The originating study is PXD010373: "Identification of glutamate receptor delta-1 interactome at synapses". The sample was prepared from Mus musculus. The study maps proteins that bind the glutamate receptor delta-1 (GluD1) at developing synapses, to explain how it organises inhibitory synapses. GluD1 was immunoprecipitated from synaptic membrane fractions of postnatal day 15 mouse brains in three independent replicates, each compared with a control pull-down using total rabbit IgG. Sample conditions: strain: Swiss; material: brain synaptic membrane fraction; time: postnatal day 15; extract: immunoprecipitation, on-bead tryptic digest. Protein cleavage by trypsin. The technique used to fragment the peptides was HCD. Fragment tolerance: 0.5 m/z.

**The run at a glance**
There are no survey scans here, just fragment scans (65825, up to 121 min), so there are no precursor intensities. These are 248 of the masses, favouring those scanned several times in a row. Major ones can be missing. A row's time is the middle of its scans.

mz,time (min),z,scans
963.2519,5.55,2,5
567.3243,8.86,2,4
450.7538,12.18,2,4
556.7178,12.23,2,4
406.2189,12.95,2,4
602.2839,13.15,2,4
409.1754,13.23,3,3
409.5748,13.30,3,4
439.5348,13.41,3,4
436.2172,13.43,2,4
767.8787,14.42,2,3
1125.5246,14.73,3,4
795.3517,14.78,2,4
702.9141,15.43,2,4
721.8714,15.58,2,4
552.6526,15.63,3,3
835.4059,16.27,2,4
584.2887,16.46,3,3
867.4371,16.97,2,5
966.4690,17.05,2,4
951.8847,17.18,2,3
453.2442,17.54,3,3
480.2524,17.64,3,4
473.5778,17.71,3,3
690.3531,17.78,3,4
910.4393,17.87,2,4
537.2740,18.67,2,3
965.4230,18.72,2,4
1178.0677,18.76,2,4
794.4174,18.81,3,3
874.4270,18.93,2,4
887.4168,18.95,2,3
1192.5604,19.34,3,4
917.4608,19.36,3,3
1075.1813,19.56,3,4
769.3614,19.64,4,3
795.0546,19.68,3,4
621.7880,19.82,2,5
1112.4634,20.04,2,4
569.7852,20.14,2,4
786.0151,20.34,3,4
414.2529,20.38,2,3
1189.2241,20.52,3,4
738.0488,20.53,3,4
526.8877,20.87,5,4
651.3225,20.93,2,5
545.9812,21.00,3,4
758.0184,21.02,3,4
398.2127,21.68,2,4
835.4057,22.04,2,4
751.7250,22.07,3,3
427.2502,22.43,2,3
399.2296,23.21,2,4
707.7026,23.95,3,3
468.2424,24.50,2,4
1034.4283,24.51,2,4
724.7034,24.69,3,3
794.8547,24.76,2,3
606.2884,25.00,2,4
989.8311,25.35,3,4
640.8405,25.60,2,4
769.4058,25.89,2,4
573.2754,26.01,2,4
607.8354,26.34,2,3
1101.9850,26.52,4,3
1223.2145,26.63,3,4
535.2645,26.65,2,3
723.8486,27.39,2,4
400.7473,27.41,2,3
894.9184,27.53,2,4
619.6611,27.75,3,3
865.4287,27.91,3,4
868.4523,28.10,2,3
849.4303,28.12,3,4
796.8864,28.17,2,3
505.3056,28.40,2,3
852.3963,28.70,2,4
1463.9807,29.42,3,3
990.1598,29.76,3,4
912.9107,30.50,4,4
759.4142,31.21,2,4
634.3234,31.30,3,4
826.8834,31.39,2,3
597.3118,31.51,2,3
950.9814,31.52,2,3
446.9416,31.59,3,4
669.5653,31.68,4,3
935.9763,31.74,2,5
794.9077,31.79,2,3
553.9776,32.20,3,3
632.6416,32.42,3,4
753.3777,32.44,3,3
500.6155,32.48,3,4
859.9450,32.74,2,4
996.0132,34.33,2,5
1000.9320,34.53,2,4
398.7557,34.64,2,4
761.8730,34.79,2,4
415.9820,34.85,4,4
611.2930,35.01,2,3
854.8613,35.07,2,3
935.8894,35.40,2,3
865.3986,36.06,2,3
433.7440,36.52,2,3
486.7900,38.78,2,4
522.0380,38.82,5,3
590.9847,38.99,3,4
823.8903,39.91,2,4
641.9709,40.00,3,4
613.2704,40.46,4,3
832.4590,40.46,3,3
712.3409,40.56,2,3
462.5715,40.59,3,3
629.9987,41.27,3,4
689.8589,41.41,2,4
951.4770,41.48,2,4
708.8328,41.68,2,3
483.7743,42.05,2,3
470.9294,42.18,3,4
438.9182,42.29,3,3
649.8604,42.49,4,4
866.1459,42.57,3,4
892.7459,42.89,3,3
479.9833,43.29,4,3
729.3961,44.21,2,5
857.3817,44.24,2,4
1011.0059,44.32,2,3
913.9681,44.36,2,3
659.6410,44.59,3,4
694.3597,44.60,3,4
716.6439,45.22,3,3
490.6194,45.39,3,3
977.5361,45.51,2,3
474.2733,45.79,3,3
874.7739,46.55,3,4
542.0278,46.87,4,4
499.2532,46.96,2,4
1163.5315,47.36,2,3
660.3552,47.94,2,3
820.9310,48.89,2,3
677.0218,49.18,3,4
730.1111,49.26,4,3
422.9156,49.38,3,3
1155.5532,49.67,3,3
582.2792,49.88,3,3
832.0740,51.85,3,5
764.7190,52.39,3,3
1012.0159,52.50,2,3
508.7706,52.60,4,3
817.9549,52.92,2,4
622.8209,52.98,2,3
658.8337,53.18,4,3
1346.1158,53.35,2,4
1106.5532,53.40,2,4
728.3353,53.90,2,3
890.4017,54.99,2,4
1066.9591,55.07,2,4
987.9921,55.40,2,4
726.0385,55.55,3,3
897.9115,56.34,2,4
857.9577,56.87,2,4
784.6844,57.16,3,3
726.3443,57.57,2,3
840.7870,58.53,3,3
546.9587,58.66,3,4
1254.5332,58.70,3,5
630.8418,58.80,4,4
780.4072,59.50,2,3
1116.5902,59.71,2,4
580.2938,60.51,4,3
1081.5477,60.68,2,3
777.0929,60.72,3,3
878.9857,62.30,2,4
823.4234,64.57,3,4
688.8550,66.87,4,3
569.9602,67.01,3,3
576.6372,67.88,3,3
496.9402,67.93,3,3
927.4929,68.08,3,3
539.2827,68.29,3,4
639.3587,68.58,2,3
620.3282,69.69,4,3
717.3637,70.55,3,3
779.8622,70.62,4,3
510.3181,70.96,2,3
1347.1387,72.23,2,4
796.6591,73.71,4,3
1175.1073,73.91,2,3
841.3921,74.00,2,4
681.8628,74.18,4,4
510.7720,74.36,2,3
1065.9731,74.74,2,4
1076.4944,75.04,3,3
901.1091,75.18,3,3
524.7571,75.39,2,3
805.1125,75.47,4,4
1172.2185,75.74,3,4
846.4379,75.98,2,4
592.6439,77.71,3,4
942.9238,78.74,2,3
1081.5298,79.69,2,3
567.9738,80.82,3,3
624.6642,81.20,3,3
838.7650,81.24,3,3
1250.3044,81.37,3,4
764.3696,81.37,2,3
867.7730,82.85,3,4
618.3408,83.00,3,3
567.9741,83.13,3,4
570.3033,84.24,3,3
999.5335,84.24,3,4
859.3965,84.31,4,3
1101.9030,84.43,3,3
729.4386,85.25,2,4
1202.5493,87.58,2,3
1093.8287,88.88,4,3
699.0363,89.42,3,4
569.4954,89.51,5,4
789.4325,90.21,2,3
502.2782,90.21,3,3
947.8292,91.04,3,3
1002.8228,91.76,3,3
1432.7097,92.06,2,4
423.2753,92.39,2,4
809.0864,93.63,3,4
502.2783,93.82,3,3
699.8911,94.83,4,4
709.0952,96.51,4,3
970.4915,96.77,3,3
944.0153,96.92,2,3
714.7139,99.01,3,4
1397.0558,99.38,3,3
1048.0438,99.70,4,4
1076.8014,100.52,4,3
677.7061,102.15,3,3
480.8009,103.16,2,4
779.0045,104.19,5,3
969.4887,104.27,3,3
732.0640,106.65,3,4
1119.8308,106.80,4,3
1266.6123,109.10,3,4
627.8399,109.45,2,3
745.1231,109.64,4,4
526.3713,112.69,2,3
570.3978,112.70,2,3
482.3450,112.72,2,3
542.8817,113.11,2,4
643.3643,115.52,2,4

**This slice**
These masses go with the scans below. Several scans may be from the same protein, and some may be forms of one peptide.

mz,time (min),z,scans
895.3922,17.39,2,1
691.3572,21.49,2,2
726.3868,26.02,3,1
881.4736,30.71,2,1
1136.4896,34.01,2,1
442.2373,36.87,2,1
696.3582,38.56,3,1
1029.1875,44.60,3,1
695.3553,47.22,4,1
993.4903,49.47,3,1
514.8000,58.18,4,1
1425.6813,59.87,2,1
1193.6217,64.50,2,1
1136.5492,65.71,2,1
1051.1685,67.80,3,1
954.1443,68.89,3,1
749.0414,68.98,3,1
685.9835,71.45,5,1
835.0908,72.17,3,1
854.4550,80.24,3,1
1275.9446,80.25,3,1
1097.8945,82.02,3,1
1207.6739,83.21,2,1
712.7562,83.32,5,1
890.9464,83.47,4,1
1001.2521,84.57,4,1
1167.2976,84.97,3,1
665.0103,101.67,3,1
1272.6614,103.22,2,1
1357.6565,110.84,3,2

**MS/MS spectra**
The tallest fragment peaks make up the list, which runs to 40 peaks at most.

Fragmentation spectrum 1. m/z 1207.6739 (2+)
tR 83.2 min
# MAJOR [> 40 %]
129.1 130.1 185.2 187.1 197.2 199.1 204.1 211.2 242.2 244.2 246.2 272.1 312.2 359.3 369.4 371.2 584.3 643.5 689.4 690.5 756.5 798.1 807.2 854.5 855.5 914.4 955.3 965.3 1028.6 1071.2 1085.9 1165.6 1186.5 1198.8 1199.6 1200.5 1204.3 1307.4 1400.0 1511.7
Ranking:
1) LQELNRVESESLLTLTTQLVK (near certain)
Source protein: Small ribosomal subunit protein mS27 (Mrps27, Q8BK72)
Fragment matches: y1-H2O at 129.1; b2 at 242.2; y2 at 246.2; y3 at 359.3; b3 at 371.2; b11²⁺ at 643.5; y6 at 689.4; y6+i at 690.5; b13²⁺ at 756.5; b14²⁺ at 807.2; b18²⁺ at 1028.6; precursor-H2O²⁺ at 1198.8; b13 at 1511.7

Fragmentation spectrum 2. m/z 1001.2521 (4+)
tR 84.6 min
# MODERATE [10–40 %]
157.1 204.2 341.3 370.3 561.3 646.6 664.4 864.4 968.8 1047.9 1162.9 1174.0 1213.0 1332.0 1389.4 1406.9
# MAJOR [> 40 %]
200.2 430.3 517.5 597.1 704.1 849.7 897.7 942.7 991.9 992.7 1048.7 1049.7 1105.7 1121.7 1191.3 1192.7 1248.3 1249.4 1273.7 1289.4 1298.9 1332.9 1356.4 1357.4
Ranking:
1) SPGQLQRPTGVAVDTNGDIIVADYDNRWVSIFSPEGK (near certain)
Source protein: Tripartite motif-containing protein 3 (Trim3, Q9R1R2)
Fragment matches: a2 at 157.1; y2 at 204.2; b4 at 370.3; y4 at 430.3; y5 at 517.5; b11²⁺ at 561.3; b12²⁺ at 597.1; b13²⁺ at 646.6; y6 at 664.4; b14²⁺ at 704.1; y14²⁺ at 849.7; y8 or b8 at 864.4; b18²⁺ at 897.7; y16²⁺ at 942.7; y18²⁺ at 1048.7; b11 at 1121.7; y20²⁺ at 1162.9; y32³⁺ at 1174.0; y21²⁺ at 1191.3; b12 at 1192.7; y22²⁺ at 1248.3; y23²⁺ at 1298.9; y24²⁺ at 1356.4; b14 at 1406.9

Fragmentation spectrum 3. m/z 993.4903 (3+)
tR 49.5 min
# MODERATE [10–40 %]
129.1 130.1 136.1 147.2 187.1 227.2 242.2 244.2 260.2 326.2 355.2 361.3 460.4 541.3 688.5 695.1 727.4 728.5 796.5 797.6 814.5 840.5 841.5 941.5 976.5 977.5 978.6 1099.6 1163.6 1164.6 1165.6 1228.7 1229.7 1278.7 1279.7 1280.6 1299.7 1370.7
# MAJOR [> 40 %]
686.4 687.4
Ranking:
1) KILEENITSAEASGEQDGEYQPEVTLK (near certain)
Source protein: SRSF protein kinase 2 (Srpk2, O54781)
Fragment matches: y1-H2O at 129.1; immonium Y at 136.1; y1 at 147.2; b2 at 242.2; y2 at 260.2; b3 or b6-H2O²⁺ at 355.2; y3 at 361.3; y4 at 460.4; y6 at 686.4; y6+i at 687.4; b6 at 727.4; y7-H2O at 796.5; y7 at 814.5; b7 at 840.5; b8 at 941.5; y8 at 977.5; y8+i at 978.6; b10 at 1099.6; y10 at 1163.6; y10+i at 1164.6; b11 at 1228.7; b11+i at 1229.7; y11 at 1278.7; y11+i at 1279.7; b12 at 1299.7

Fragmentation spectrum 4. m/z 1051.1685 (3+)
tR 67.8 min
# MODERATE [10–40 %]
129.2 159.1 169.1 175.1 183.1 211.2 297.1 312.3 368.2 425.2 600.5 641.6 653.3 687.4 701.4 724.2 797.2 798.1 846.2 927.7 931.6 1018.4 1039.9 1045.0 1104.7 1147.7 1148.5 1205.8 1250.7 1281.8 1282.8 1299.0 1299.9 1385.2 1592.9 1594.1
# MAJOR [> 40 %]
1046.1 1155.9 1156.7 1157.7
Ranking:
1) QGQAGLDAVPTQAATHDNEWEMLSPQLSR selected as M+1 (very likely)
Source protein: Protein prune homolog 2 (Prune2, Q52KR3)
Fragment matches: immonium W at 159.1; b2-NH3 at 169.1; y1 at 175.1; b3-NH3 at 297.1; b4-NH3 at 368.2; b5-NH3 at 425.2; y5 at 600.5; b7-NH3 at 653.3; y6 at 687.4; b8-NH3 at 724.2; y8 at 931.6; precursor-H2O³⁺ at 1045.0; b20²⁺ at 1046.1; y20²⁺ at 1155.9; y21²⁺ at 1205.8; y23²⁺ at 1299.0

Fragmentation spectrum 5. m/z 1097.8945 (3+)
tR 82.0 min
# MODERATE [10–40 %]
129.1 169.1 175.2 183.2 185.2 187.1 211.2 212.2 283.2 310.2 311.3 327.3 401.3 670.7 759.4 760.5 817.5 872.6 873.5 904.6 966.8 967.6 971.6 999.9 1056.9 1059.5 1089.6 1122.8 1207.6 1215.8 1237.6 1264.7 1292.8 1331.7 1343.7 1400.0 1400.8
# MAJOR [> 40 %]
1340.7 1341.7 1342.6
Ranking:
1) LKVAPPNADLEQEFQDGVPNASVIMQVPER (toss-up)
Source protein: Mitochondrial fission factor (Mff, Q6PCP5), if the peptide is right
Fragment matches: y1 at 175.2; y3 at 401.3; y6 at 759.4; y7 at 872.6; y7+i at 873.5; b18-H2O²⁺ at 967.6; y8 at 971.6; y12 at 1340.7; y12+i at 1341.7

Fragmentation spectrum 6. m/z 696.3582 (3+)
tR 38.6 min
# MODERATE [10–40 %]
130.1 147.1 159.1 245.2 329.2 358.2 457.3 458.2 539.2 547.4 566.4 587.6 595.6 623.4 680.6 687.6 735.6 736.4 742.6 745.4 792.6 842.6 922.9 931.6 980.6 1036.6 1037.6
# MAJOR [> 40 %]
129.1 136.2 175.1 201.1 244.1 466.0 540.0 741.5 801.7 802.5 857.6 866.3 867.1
Ranking:
1) GADLEIEDAHGHTPLTLAAR (near certain)
Source protein: Ankyrin repeat domain 50 (Ankrd50, F7BE84)
Fragment matches: b2 at 129.1; y3²⁺ at 159.1; y1 at 175.1; b3 at 244.1; a4 at 329.2; y11²⁺ at 587.6; y13²⁺ at 680.6; y7 at 741.5; y15-H2O²⁺ at 792.6; y15²⁺ at 801.7; y8 at 842.6; y16²⁺ at 866.3; y17²⁺ at 922.9; y10 at 1036.6

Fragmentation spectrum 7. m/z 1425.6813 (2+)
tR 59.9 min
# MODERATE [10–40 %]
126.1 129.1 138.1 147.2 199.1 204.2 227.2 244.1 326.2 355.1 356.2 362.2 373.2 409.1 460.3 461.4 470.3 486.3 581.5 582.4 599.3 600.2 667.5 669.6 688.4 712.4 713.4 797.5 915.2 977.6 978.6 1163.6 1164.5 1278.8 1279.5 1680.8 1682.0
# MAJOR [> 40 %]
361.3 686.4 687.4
Compared with scan 3, this peptide measures about 128.10 Da lighter. Shared peaks include that scan's y1, y3, y4, y6, y8, y10 and y11. Shifted by that mass: scan 3's b6 to 599.3 (b5 here), b7 to 712.4 (b6 here).
Ranking:
1) ILEENITSAEASGEQDGEYQPEVTLK (very likely)
Source protein: SRSF protein kinase 2 (Srpk2, O54781)
Fragment matches: y1-H2O at 129.1; y1 at 147.2; a2 at 199.1; b2 at 227.2; y3 at 361.3; y3+i at 362.2; y4 at 460.3; b5-NH3 at 582.4; b5 at 599.3; y6 at 686.4; b6 at 712.4; y8 at 977.6; y8+i at 978.6; y10 at 1163.6; y11 at 1278.8

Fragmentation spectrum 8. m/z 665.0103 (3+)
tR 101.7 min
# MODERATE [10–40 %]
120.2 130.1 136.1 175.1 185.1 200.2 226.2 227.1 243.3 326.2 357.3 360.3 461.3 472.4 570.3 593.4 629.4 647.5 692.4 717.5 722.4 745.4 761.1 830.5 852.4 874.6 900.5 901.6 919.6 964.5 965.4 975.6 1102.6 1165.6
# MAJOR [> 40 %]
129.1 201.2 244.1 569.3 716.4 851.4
Ranking:
1) DSKYVEELEALFPDLPK (near certain)
Source protein: Exopolyphosphatase PRUNE1 (Prune1, Q8BIW1)
Fragment matches: immonium F at 120.2; y1-H2O at 129.1; immonium Y at 136.1; a2 at 175.1; b2-H2O at 185.1; y2-H2O at 226.2; y2-NH3 at 227.1; y2 at 244.1; y3 at 357.3; y4 at 472.4; y5 at 569.3; y5+i at 570.3; b5 at 593.4; y6 at 716.4; y6+i at 717.5; b6 at 722.4; b13²⁺ at 761.1; b7 at 851.4; b7+i at 852.4; y8 at 900.5; b8 at 964.5

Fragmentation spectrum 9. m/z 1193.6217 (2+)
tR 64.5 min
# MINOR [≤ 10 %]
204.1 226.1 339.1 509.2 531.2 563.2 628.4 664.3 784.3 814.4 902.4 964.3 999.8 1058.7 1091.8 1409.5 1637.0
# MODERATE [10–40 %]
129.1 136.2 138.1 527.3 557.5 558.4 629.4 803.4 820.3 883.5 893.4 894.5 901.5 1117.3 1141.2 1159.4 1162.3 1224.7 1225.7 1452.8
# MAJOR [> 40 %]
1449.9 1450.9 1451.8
Ranking:
1) TSSSSLTSSVPGAPQLEEAPLTVK (very likely)
Source protein: Segment polarity protein dishevelled homolog DVL-1 (Dvl1, P51141)
Fragment matches: y1-H2O at 129.1; y5 at 557.5; b6 at 563.2; y6 at 628.4; b7 at 664.3; b9-H2O at 820.3; y9 at 999.8; b13 at 1162.3; y11 at 1224.7; y14 at 1449.9

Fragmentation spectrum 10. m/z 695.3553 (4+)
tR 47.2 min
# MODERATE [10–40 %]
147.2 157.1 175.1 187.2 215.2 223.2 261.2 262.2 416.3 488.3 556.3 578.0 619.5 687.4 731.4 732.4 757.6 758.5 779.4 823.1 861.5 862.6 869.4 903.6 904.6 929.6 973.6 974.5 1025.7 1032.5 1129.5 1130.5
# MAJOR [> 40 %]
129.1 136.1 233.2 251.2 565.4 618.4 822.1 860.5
Ranking:
1) HLSVKEGQGFVSEDEYLEISDIKR (very likely)
Source protein: Opioid binding protein/cell adhesion molecule-like (Opcml, G5E8G3)
Fragment matches: immonium Y at 136.1; y1-H2O at 157.1; y1 at 175.1; a2 at 223.2; b2-H2O at 233.2; b2 at 251.2; y3 at 416.3; b5 at 565.4; y5 at 618.4; y6 at 731.4; b14²⁺ at 757.6; b15²⁺ at 822.1; y7 at 860.5; y7+i at 861.5; b16²⁺ at 903.6; y8 at 973.6; y8+i at 974.5

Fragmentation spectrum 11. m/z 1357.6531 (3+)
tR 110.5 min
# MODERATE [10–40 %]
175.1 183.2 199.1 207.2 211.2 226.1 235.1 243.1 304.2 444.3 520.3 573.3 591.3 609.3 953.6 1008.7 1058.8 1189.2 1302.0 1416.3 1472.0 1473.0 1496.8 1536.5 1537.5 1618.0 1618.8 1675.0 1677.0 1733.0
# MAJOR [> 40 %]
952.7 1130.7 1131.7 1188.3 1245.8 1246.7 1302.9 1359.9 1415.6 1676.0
Ranking:
1) SFSESAINYEIIIIDDGSPDGTREVAEQLAEIYGPDR selected as M+1 (likely)
2) SFSESAIN(+0.98)YEIIIIDDGSPDGTREVAEQLAEIYGPDR (long shot)
Source protein: Dolichol-phosphate mannosyltransferase subunit 1 (Dpm1, O70152)
Fragment matches (first sequence): y1 at 175.1; a2 at 207.2; b4²⁺ at 226.1; b2 at 235.1; b3-H2O or y5²⁺ at 304.2; y4 at 444.3; b5-H2O at 520.3; b6-H2O at 591.3; b6 at 609.3; y17²⁺ at 952.7; y19²⁺ at 1058.8; y21²⁺ at 1130.7; y22²⁺ at 1188.3; y23²⁺ at 1245.8; y24²⁺ at 1302.0; y26²⁺ at 1415.6; y27²⁺ at 1472.0; y28²⁺ at 1536.5; y29²⁺ at 1618.0; y30²⁺ at 1675.0; b31²⁺ at 1676.0

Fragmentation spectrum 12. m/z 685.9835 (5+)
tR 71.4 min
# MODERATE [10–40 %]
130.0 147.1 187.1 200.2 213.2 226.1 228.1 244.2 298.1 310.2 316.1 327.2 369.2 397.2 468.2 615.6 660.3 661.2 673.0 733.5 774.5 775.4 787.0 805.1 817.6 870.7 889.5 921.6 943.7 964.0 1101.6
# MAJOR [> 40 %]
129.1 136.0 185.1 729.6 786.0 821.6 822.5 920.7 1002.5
Ranking:
1) VLNIVKPNVGHFRELYESILQKDPQVVYK (very likely)
Source protein: Phosphatidate cytidylyltransferase, mitochondrial (Tamm41, Q3TUH1)
Fragment matches: y1-H2O at 129.1; immonium Y at 136.0; y1 at 147.1; a2 at 185.1; b2 at 213.2; y2 at 310.2; b3 at 327.2; y6 at 733.5; b21³⁺ or y20³⁺ at 817.6; y23³⁺ at 920.7

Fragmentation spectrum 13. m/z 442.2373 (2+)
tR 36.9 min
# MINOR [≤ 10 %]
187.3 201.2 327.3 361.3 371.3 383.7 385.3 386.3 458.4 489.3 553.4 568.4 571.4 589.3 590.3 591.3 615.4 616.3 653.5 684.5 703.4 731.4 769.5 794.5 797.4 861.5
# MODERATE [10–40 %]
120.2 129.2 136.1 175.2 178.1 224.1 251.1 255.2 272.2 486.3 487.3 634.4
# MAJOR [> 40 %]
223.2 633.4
Ranking:
1) SYFTIPR (near certain)
Source protein: Segment polarity protein dishevelled homolog DVL-1 (Dvl1, P51141)
Fragment matches: immonium F at 120.2; immonium Y at 136.1; y1 at 175.2; a2 at 223.2; b2 at 251.1; y2-NH3 at 255.2; y2 at 272.2; y3 at 385.3; y3+i at 386.3; y4 at 486.3; y4+i at 487.3; y5-H2O at 615.4; y5 at 633.4

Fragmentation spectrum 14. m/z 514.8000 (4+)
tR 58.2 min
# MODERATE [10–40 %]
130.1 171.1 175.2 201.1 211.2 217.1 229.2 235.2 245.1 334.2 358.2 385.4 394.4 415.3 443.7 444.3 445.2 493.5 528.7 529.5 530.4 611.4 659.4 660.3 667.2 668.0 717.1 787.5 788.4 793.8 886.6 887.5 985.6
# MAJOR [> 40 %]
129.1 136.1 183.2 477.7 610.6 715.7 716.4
Ranking:
1) LDELGVPLYAVVKEQVKR (near certain)
Source protein: Peroxiredoxin-like 2A (Prxl2a, Q9CYH2)
Fragment matches: immonium Y at 136.1; y1 at 175.2; a2 at 201.1; b2-H2O at 211.2; b2 at 229.2; b3 at 358.2; y6²⁺ at 394.4; y12³⁺ at 477.7; y8²⁺ at 493.5; y9²⁺ at 528.7; y4 at 530.4; y10²⁺ at 610.6; y5 at 659.4; y11²⁺ at 667.2; y12²⁺ at 715.7; y6 at 787.5; y14²⁺ at 793.8; y7 at 886.6; y8 at 985.6

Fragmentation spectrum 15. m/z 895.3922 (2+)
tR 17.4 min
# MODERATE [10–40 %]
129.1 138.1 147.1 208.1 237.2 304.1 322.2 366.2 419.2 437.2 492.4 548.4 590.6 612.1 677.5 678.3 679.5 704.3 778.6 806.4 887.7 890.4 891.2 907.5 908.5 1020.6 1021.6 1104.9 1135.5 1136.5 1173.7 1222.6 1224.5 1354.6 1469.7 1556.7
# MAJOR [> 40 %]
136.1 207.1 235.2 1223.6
Ranking:
1) AYSDMSDLTEEESGKK (near certain)
Source protein: Regulator of microtubule dynamics protein 3 (Rmdn3, Q3UJU9)
Fragment matches: y1-H2O at 129.1; immonium Y at 136.1; y1 at 147.1; a2 at 207.1; b2 at 235.2; b3-H2O at 304.1; b3 at 322.2; y4 at 419.2; b4 at 437.2; y5 at 548.4; y11²⁺ at 612.1; y6 or y12²⁺ at 677.5; y14²⁺ at 778.6; y7 at 806.4; y8-NH3 at 890.4; y8 at 907.5; y9 at 1020.6; y10 at 1135.5; y11 at 1222.6

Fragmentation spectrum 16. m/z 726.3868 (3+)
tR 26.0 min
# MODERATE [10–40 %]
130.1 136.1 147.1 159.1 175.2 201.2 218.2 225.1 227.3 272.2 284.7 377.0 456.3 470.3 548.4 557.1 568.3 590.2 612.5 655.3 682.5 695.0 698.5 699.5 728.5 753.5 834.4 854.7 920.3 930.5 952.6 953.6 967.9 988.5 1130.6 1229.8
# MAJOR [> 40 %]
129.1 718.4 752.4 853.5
Ranking:
1) QNGQLVRNDSIVTPSPPQAR (very likely)
Source protein: Mitochondrial fission factor (Mff, Q6PCP5)
Fragment matches: y1 at 175.2; b2-H2O at 225.1; a3 at 272.2; y5²⁺ at 284.7; y7²⁺ at 377.0; b10²⁺ at 557.1; y5 at 568.3; y6 at 655.3; y13-H2O²⁺ at 682.5; y7 at 752.4; y7+i at 753.5; y8 at 853.5; y8+i at 854.7; y17-H2O²⁺ at 930.5; y9 at 952.6; y18²⁺ at 967.9

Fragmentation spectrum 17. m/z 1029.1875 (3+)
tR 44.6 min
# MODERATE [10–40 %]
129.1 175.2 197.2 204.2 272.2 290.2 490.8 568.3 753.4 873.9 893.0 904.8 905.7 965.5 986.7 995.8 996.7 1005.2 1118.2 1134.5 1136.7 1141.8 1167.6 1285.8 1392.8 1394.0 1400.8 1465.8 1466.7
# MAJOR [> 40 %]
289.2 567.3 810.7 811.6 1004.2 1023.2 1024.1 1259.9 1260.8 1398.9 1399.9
Ranking:
1) GRSPGQLQRPTGVAVDTNGDIIVADYDNR selected as M+1 (likely)
2) GRSPGQLQRPTGVAVDTN(+0.98)GDIIVADYDNR (long shot)
Source protein: Tripartite motif-containing protein 3 (Trim3, Q9R1R2)
Fragment matches (first sequence): y1 at 175.2; b2-NH3 at 197.2; y2-NH3 at 272.2; y2 at 289.2; b9²⁺ at 490.8; y4 at 567.3; y4+i at 568.3; y6 at 753.4; b16²⁺ at 810.7; y8 at 965.5; b20²⁺ at 1004.2; precursor-H2O³⁺ at 1023.2; b25²⁺ at 1259.9; y26²⁺ at 1392.8; b27²⁺ at 1398.9; y13 at 1465.8; y13+i at 1466.7

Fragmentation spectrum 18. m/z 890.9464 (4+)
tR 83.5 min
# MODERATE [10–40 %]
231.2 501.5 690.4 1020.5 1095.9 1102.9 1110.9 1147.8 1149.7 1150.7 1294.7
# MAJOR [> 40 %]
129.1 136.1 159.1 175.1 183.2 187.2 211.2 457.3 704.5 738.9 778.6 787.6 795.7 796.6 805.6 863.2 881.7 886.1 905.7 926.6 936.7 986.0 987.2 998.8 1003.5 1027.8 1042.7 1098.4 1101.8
Ranking:
1) QAGPSAHQENPMLDLVFTVDDPVAWHAMNLKK selected as M+1 (very likely)
Source protein: Phosphatidate cytidylyltransferase, mitochondrial (Tamm41, Q3TUH1)
Fragment matches: y1-H2O or b3²⁺ at 129.1; immonium W at 159.1; y6 at 704.5; b14²⁺ at 738.9; b15²⁺ at 795.7; y16²⁺ at 936.7; y17²⁺ at 986.0; b10 at 1020.5; y18²⁺ at 1042.7; y9 at 1098.4; y11 at 1294.7

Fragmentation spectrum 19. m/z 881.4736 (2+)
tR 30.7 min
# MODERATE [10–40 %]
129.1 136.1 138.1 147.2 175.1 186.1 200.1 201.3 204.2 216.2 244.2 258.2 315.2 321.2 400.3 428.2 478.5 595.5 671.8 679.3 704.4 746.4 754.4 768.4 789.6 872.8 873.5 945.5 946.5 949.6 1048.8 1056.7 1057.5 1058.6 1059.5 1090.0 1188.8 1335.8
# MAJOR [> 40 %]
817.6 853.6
Ranking:
1) KGEIFELKAELNNEK (near certain)
Source protein: AP-2 complex subunit beta (Ap2b1, Q9DBG3)
Fragment matches: y1-H2O at 129.1; y1 at 147.2; b2 at 186.1; y2-H2O at 258.2; b3 at 315.2; a4 at 400.3; b4 at 428.2; b6 at 704.4; y6 at 746.4; precursor-H2O²⁺ at 872.8; y8 or b8 at 945.5; y9 at 1058.6

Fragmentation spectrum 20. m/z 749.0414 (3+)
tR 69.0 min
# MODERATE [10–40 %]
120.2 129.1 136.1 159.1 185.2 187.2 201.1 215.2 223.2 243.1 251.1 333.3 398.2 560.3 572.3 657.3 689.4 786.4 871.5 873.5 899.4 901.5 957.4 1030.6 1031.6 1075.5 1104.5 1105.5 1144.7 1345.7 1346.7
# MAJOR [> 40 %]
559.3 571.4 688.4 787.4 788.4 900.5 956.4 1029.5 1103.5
Ranking:
1) RQEENELGFLEIVEPEGTR (near certain)
Source protein: Protein prune homolog 2 (Prune2, Q52KR3)
Fragment matches: immonium F at 120.2; a1 at 129.1; y3 at 333.3; y5 at 559.3; y5+i at 560.3; b5 at 657.3; y6 at 688.4; y6+i at 689.4; b6 at 786.4; y7 at 787.4; y7+i at 788.4; a7 at 871.5; b7 at 899.4; y8 at 900.5; y8+i at 901.5; b8 at 956.4; b8+i at 957.4; y9 at 1029.5; y9+i at 1030.6; a9 at 1075.5; b9 at 1103.5; b9+i at 1104.5; b11 at 1345.7

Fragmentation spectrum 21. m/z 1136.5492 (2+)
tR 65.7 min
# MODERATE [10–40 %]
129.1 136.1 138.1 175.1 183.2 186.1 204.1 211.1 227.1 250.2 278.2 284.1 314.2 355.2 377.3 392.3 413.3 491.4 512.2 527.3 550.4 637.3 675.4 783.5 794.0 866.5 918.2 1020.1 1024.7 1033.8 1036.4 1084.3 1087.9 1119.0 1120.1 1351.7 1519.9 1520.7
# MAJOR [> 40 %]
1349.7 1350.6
Ranking:
1) NYGGVYVGLPSEAVNMASSQTK (very likely)
Source protein: Overexpressed in colon carcinoma 1 protein homolog (P0C913)
Fragment matches: y1-H2O at 129.1; immonium Y at 136.1; a2 at 250.2; b2 at 278.2; b4 at 392.3; b5 at 491.4; y5 at 550.4; b6-NH3 at 637.3; y13²⁺ at 675.4; y8 at 866.5; y13 at 1349.7; y13+i at 1350.6; y15 at 1519.9; y15+i at 1520.7

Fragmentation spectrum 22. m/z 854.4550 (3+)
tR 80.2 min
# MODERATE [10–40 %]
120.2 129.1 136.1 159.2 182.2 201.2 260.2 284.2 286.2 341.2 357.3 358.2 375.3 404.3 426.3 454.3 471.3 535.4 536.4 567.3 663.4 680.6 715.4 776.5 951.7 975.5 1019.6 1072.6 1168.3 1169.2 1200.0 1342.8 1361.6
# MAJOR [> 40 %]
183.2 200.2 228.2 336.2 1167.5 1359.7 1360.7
Ranking:
1) QVFLATWKDIPNENELQFQIK (very likely)
Source protein: AP-2 complex subunit beta (Ap2b1, Q9DBG3)
Fragment matches: immonium F at 120.2; y1-H2O at 129.1; immonium W at 159.2; a2 at 200.2; b2 at 228.2; y2 at 260.2; b3-H2O at 357.3; b3 at 375.3; b4-NH3 at 471.3; y4 at 535.4; y5 at 663.4; y11²⁺ at 680.6; y6 at 776.5; y15²⁺ at 951.7; y8 at 1019.6; b9-NH3 at 1072.6; y19²⁺ at 1167.5; y11 at 1359.7; y11+i at 1360.7

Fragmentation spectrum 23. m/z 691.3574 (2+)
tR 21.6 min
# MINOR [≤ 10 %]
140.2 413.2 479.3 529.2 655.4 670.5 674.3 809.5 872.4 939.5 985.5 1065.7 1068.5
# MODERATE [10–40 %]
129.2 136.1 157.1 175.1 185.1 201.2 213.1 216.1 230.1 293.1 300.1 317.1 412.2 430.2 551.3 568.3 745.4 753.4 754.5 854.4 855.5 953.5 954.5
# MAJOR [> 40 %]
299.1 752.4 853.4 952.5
Relative to scan 16, this peptide measures about 795.44 Da lighter. Shared peaks include that scan's y1, y5, y6, y7, y8 and y9.
Ranking:
1) NDSIVTPSPPQAR (near certain)
Source protein: Mitochondrial fission factor (Mff, Q6PCP5)
Fragment matches: y1-H2O at 157.1; y1 at 175.1; b2-NH3 at 213.1; b2 at 230.1; b3-H2O at 299.1; b3 at 317.1; b4-H2O at 412.2; b4 at 430.2; b5 at 529.2; y5-NH3 at 551.3; y5 at 568.3; y6 at 655.4; y7 at 752.4; y7+i at 753.4; y8 at 853.4; y8+i at 854.4; y9 at 952.5; y9+i at 953.5; y10 at 1065.7

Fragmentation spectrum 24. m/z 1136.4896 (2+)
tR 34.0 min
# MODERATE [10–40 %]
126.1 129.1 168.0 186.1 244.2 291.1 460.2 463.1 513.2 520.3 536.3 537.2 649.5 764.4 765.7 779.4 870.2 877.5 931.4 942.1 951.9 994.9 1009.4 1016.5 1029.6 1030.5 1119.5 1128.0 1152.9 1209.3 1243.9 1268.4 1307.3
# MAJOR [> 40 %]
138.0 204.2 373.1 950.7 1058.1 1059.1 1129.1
Ranking:
1) DQEFSSSDAFEHQDISSASGK (very likely)
Source protein: Protein prune homolog 2 (Prune2, Q52KR3)
Fragment matches: y1-H2O at 129.1; y2-H2O at 186.1; y2 at 204.2; b2 at 244.2; y3 at 291.1; b3 at 373.1; b4 at 520.3; y6 at 536.3; y7 at 649.5; y8 at 764.4; y18²⁺ at 950.7; y10 at 1029.6

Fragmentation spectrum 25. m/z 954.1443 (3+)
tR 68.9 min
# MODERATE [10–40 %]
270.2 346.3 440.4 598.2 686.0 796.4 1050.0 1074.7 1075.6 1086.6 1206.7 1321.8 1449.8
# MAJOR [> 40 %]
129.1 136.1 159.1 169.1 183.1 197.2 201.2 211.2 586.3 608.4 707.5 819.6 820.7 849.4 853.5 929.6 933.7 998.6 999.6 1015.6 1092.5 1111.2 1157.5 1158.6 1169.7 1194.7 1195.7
Ranking:
1) TGRLEVSGELDYEESPVYQVYVQAK selected as M+1 (very likely)
Source protein: MKIAA1400 protein (Pcdh10, Q80TE2)
Fragment matches: y1-H2O at 129.1; immonium Y at 136.1; b2 at 159.1; y3 at 346.3; y5 at 608.4; y6 at 707.5; b9 at 929.6; y8 at 998.6; y10 at 1194.7; y10+i at 1195.7; b23²⁺ at 1321.8; b13 at 1449.8

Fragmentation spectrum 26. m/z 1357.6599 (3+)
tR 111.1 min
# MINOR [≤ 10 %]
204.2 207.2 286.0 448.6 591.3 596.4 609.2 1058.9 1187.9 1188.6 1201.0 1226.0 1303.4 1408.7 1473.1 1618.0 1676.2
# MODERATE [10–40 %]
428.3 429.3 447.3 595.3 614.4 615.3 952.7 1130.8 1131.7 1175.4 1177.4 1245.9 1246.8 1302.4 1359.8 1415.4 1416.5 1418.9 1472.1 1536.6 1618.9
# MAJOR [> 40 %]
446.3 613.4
Ranking:
1) SFSESAINYEIIIIDDGSPDGTREVAEQLAEIYGPDR selected as M+1 (very likely)
Source protein: Dolichol-phosphate mannosyltransferase subunit 1 (Dpm1, O70152)
Fragment matches: a2 at 207.2; b6-H2O at 591.3; b6 at 609.2; y17²⁺ at 952.7; y19²⁺ at 1058.9; y21²⁺ at 1130.8; y22²⁺ at 1187.9; y23²⁺ at 1245.9; y24²⁺ at 1302.4; y26²⁺ at 1415.4; y27²⁺ at 1472.1; y28²⁺ at 1536.6; y29²⁺ at 1618.0; b31²⁺ at 1676.2

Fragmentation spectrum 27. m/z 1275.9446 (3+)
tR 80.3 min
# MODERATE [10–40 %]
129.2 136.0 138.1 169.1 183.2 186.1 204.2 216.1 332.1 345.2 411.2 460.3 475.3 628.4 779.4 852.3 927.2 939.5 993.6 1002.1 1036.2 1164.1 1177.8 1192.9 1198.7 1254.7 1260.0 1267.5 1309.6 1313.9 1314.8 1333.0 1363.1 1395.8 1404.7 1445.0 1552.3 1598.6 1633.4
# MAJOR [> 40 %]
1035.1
Ranking:
1) FSQPVYDVYVTENNVPGAYIYAVSATDRDEGANAK selected as M+2 (toss-up)
Source protein: MKIAA1400 protein (Pcdh10, Q80TE2), if the peptide is right
Fragment matches: y1-H2O at 129.2; immonium Y at 136.0; y3 at 332.1; b3-H2O at 345.2; y5 or b4 at 460.3; b16²⁺ at 927.2; y20²⁺ or y29³⁺ at 1035.1; y23²⁺ or b10 at 1198.7; y25²⁺ at 1313.9; y26²⁺ at 1363.1; y14 at 1404.7; y27²⁺ at 1445.0; y30²⁺ at 1633.4

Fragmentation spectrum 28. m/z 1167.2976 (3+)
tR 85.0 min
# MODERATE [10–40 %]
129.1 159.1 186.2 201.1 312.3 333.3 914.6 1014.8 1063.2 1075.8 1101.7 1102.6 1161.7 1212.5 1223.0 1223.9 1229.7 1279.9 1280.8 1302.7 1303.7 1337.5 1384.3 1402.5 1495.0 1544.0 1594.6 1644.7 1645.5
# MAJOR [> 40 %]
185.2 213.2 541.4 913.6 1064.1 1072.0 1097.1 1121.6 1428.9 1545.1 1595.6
Ranking: unknown

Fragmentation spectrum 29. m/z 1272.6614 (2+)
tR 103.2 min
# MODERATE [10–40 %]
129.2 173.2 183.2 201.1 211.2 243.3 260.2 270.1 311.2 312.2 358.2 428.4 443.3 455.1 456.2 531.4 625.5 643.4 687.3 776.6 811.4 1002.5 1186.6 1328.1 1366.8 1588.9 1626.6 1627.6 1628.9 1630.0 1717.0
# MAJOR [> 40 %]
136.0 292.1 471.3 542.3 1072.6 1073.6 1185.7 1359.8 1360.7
Compared with scan 22, the neutral mass is about 17.03 Da lighter. The peaks in common include scan 22's y2, y6 and y11. Shifted by that mass: scan 22's b2 to 211.2, b3 to 358.2.
Ranking:
1) (-17.03)-QVFLATWKDIPNENELQFQIK (very likely)
Source protein: AP-2 complex subunit beta (Ap2b1, Q9DBG3)
Fragment matches: y1-H2O at 129.2; a2 at 183.2; b2 at 211.2; y2-NH3 at 243.3; y2 at 260.2; b3 at 358.2; a4 at 443.3; b4 at 471.3; b5 at 542.3; b6-H2O at 625.5; b6 at 643.4; y6 at 776.6; b7-H2O at 811.4; y8-NH3 or y16²⁺ at 1002.5; b9 at 1072.6; b9+i at 1073.6; b10 at 1185.7; b10+i at 1186.6; y11 at 1359.8; y11+i at 1360.7

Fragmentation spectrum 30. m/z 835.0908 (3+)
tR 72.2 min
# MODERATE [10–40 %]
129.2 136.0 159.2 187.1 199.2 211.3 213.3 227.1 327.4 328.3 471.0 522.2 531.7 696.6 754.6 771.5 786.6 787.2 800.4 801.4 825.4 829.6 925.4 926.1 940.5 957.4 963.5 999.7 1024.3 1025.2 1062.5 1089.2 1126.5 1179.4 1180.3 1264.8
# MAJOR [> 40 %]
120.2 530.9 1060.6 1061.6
Ranking:
1) VINPGEQSDGELGFPETSSSLVLK (very likely)
Source protein: Protein prune homolog 2 (Prune2, Q52KR3)
Fragment matches: immonium F at 120.2; y1-H2O at 129.2; b2 at 213.3; b3 at 327.4; b9²⁺ at 471.0; y10²⁺ at 530.9; b8 at 825.4; b9 at 940.5; y9 at 963.5; y10 at 1060.6; y10+i at 1061.6; y21²⁺ at 1089.2; b11 at 1126.5; b23²⁺ at 1179.4; y12 at 1264.8

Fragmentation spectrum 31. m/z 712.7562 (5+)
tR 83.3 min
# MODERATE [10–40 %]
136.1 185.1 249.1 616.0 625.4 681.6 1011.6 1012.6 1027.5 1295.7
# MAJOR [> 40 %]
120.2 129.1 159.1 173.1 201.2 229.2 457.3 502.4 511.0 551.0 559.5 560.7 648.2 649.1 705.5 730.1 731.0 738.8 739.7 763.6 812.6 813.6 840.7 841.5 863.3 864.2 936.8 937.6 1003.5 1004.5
Ranking:
1) QAGPSAHQENPMLDLVFTVDDPVAWHAMNLKK (very likely)
Source protein: Phosphatidate cytidylyltransferase, mitochondrial (Tamm41, Q3TUH1)
Fragment matches: immonium F at 120.2; y1-H2O or b3²⁺ at 129.1; immonium W at 159.1; a3 at 229.2; y4 at 502.4; b10²⁺ at 511.0; b11²⁺ at 559.5; b13²⁺ at 681.6; y12²⁺ at 705.5; b14²⁺ at 738.8; y14²⁺ at 812.6; y16²⁺ at 936.8; y8 at 1027.5

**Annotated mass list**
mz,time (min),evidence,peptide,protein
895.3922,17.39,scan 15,AYSDMSDLTEEESGKK,Rmdn3
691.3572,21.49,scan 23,NDSIVTPSPPQAR,Mff
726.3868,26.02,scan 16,QNGQLVRNDSIVTPSPPQAR,Mff
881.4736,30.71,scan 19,KGEIFELKAELNNEK,Ap2b1
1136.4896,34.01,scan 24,DQEFSSSDAFEHQDISSASGK,Prune2
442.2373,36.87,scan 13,SYFTIPR,Dvl1
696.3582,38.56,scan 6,GADLEIEDAHGHTPLTLAAR,Ankrd50
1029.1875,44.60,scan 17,GRSPGQLQRPTGVAVDTNGDIIVADYDNR selected as M+1 (uncertain),Trim3
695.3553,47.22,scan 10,HLSVKEGQGFVSEDEYLEISDIKR,Opcml
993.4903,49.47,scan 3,KILEENITSAEASGEQDGEYQPEVTLK,Srpk2
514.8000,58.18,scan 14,LDELGVPLYAVVKEQVKR,Prxl2a
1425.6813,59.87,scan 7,ILEENITSAEASGEQDGEYQPEVTLK,Srpk2
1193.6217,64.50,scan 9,TSSSSLTSSVPGAPQLEEAPLTVK,Dvl1
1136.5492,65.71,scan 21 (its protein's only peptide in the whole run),NYGGVYVGLPSEAVNMASSQTK,Overexpressed in colon carcinoma 1 protein homolog (P0C913) (rests on one peptide)
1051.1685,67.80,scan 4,QGQAGLDAVPTQAATHDNEWEMLSPQLSR selected as M+1,Prune2
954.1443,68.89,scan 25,TGRLEVSGELDYEESPVYQVYVQAK selected as M+1,Pcdh10
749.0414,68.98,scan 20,RQEENELGFLEIVEPEGTR,Prune2
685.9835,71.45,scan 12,VLNIVKPNVGHFRELYESILQKDPQVVYK,Tamm41
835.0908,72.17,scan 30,VINPGEQSDGELGFPETSSSLVLK,Prune2
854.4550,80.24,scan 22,QVFLATWKDIPNENELQFQIK,Ap2b1
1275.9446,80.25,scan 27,FSQPVYDVYVTENNVPGAYIYAVSATDRDEGANAK selected as M+2 (uncertain),"Pcdh10, if the peptide is right"
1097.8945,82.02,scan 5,LKVAPPNADLEQEFQDGVPNASVIMQVPER (uncertain),"Mff, if the peptide is right"
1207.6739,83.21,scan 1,LQELNRVESESLLTLTTQLVK,Mrps27
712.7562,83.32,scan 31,QAGPSAHQENPMLDLVFTVDDPVAWHAMNLKK,Tamm41
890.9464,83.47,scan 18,QAGPSAHQENPMLDLVFTVDDPVAWHAMNLKK selected as M+1,Tamm41
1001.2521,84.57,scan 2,SPGQLQRPTGVAVDTNGDIIVADYDNRWVSIFSPEGK,Trim3
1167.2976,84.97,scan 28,unknown,-
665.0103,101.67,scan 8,DSKYVEELEALFPDLPK,Prune1
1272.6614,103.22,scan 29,(-17.03)-QVFLATWKDIPNENELQFQIK,Ap2b1
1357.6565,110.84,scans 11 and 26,SFSESAINYEIIIIDDGSPDGTREVAEQLAEIYGPDR selected as M+1,Dpm1

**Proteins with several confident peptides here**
- Scans 2 and 17: 2 peptides of Tripartite motif-containing protein 3 (Trim3, Q9R1R2). These scans cover residues 527-565 of its 744 residues.
- Scans 3 and 7: 2 peptides of SRSF protein kinase 2 (Srpk2, O54781). These scans cover residues 298-324 of its 681 residues.
- Scans 4, 20, 24 and 30: 4 peptides of Protein prune homolog 2 (Prune2, Q52KR3). These scans cover residues 127-150, 1353-1373, 1652-1670 and 2687-2715 of its 3084 residues.
- Scans 9 and 13: 2 peptides of Segment polarity protein dishevelled homolog DVL-1 (Dvl1, P51141). These scans cover residues 345-351 and 389-412 of its 695 residues.
- Scans 12, 18 and 31: 2 peptides of Phosphatidate cytidylyltransferase, mitochondrial (Tamm41, Q3TUH1). These scans cover residues 37-68 and 201-229 of its 337 residues.
- Scans 16 and 23: 2 peptides of Mitochondrial fission factor (Mff, Q6PCP5). These scans cover residues 137-156 of its 291 residues. Scan 5 may belong here too.
- Scans 19, 22 and 29: 2 peptides of AP-2 complex subunit beta (Ap2b1, Q9DBG3). These scans cover residues 12-26 and 835-855 of its 937 residues.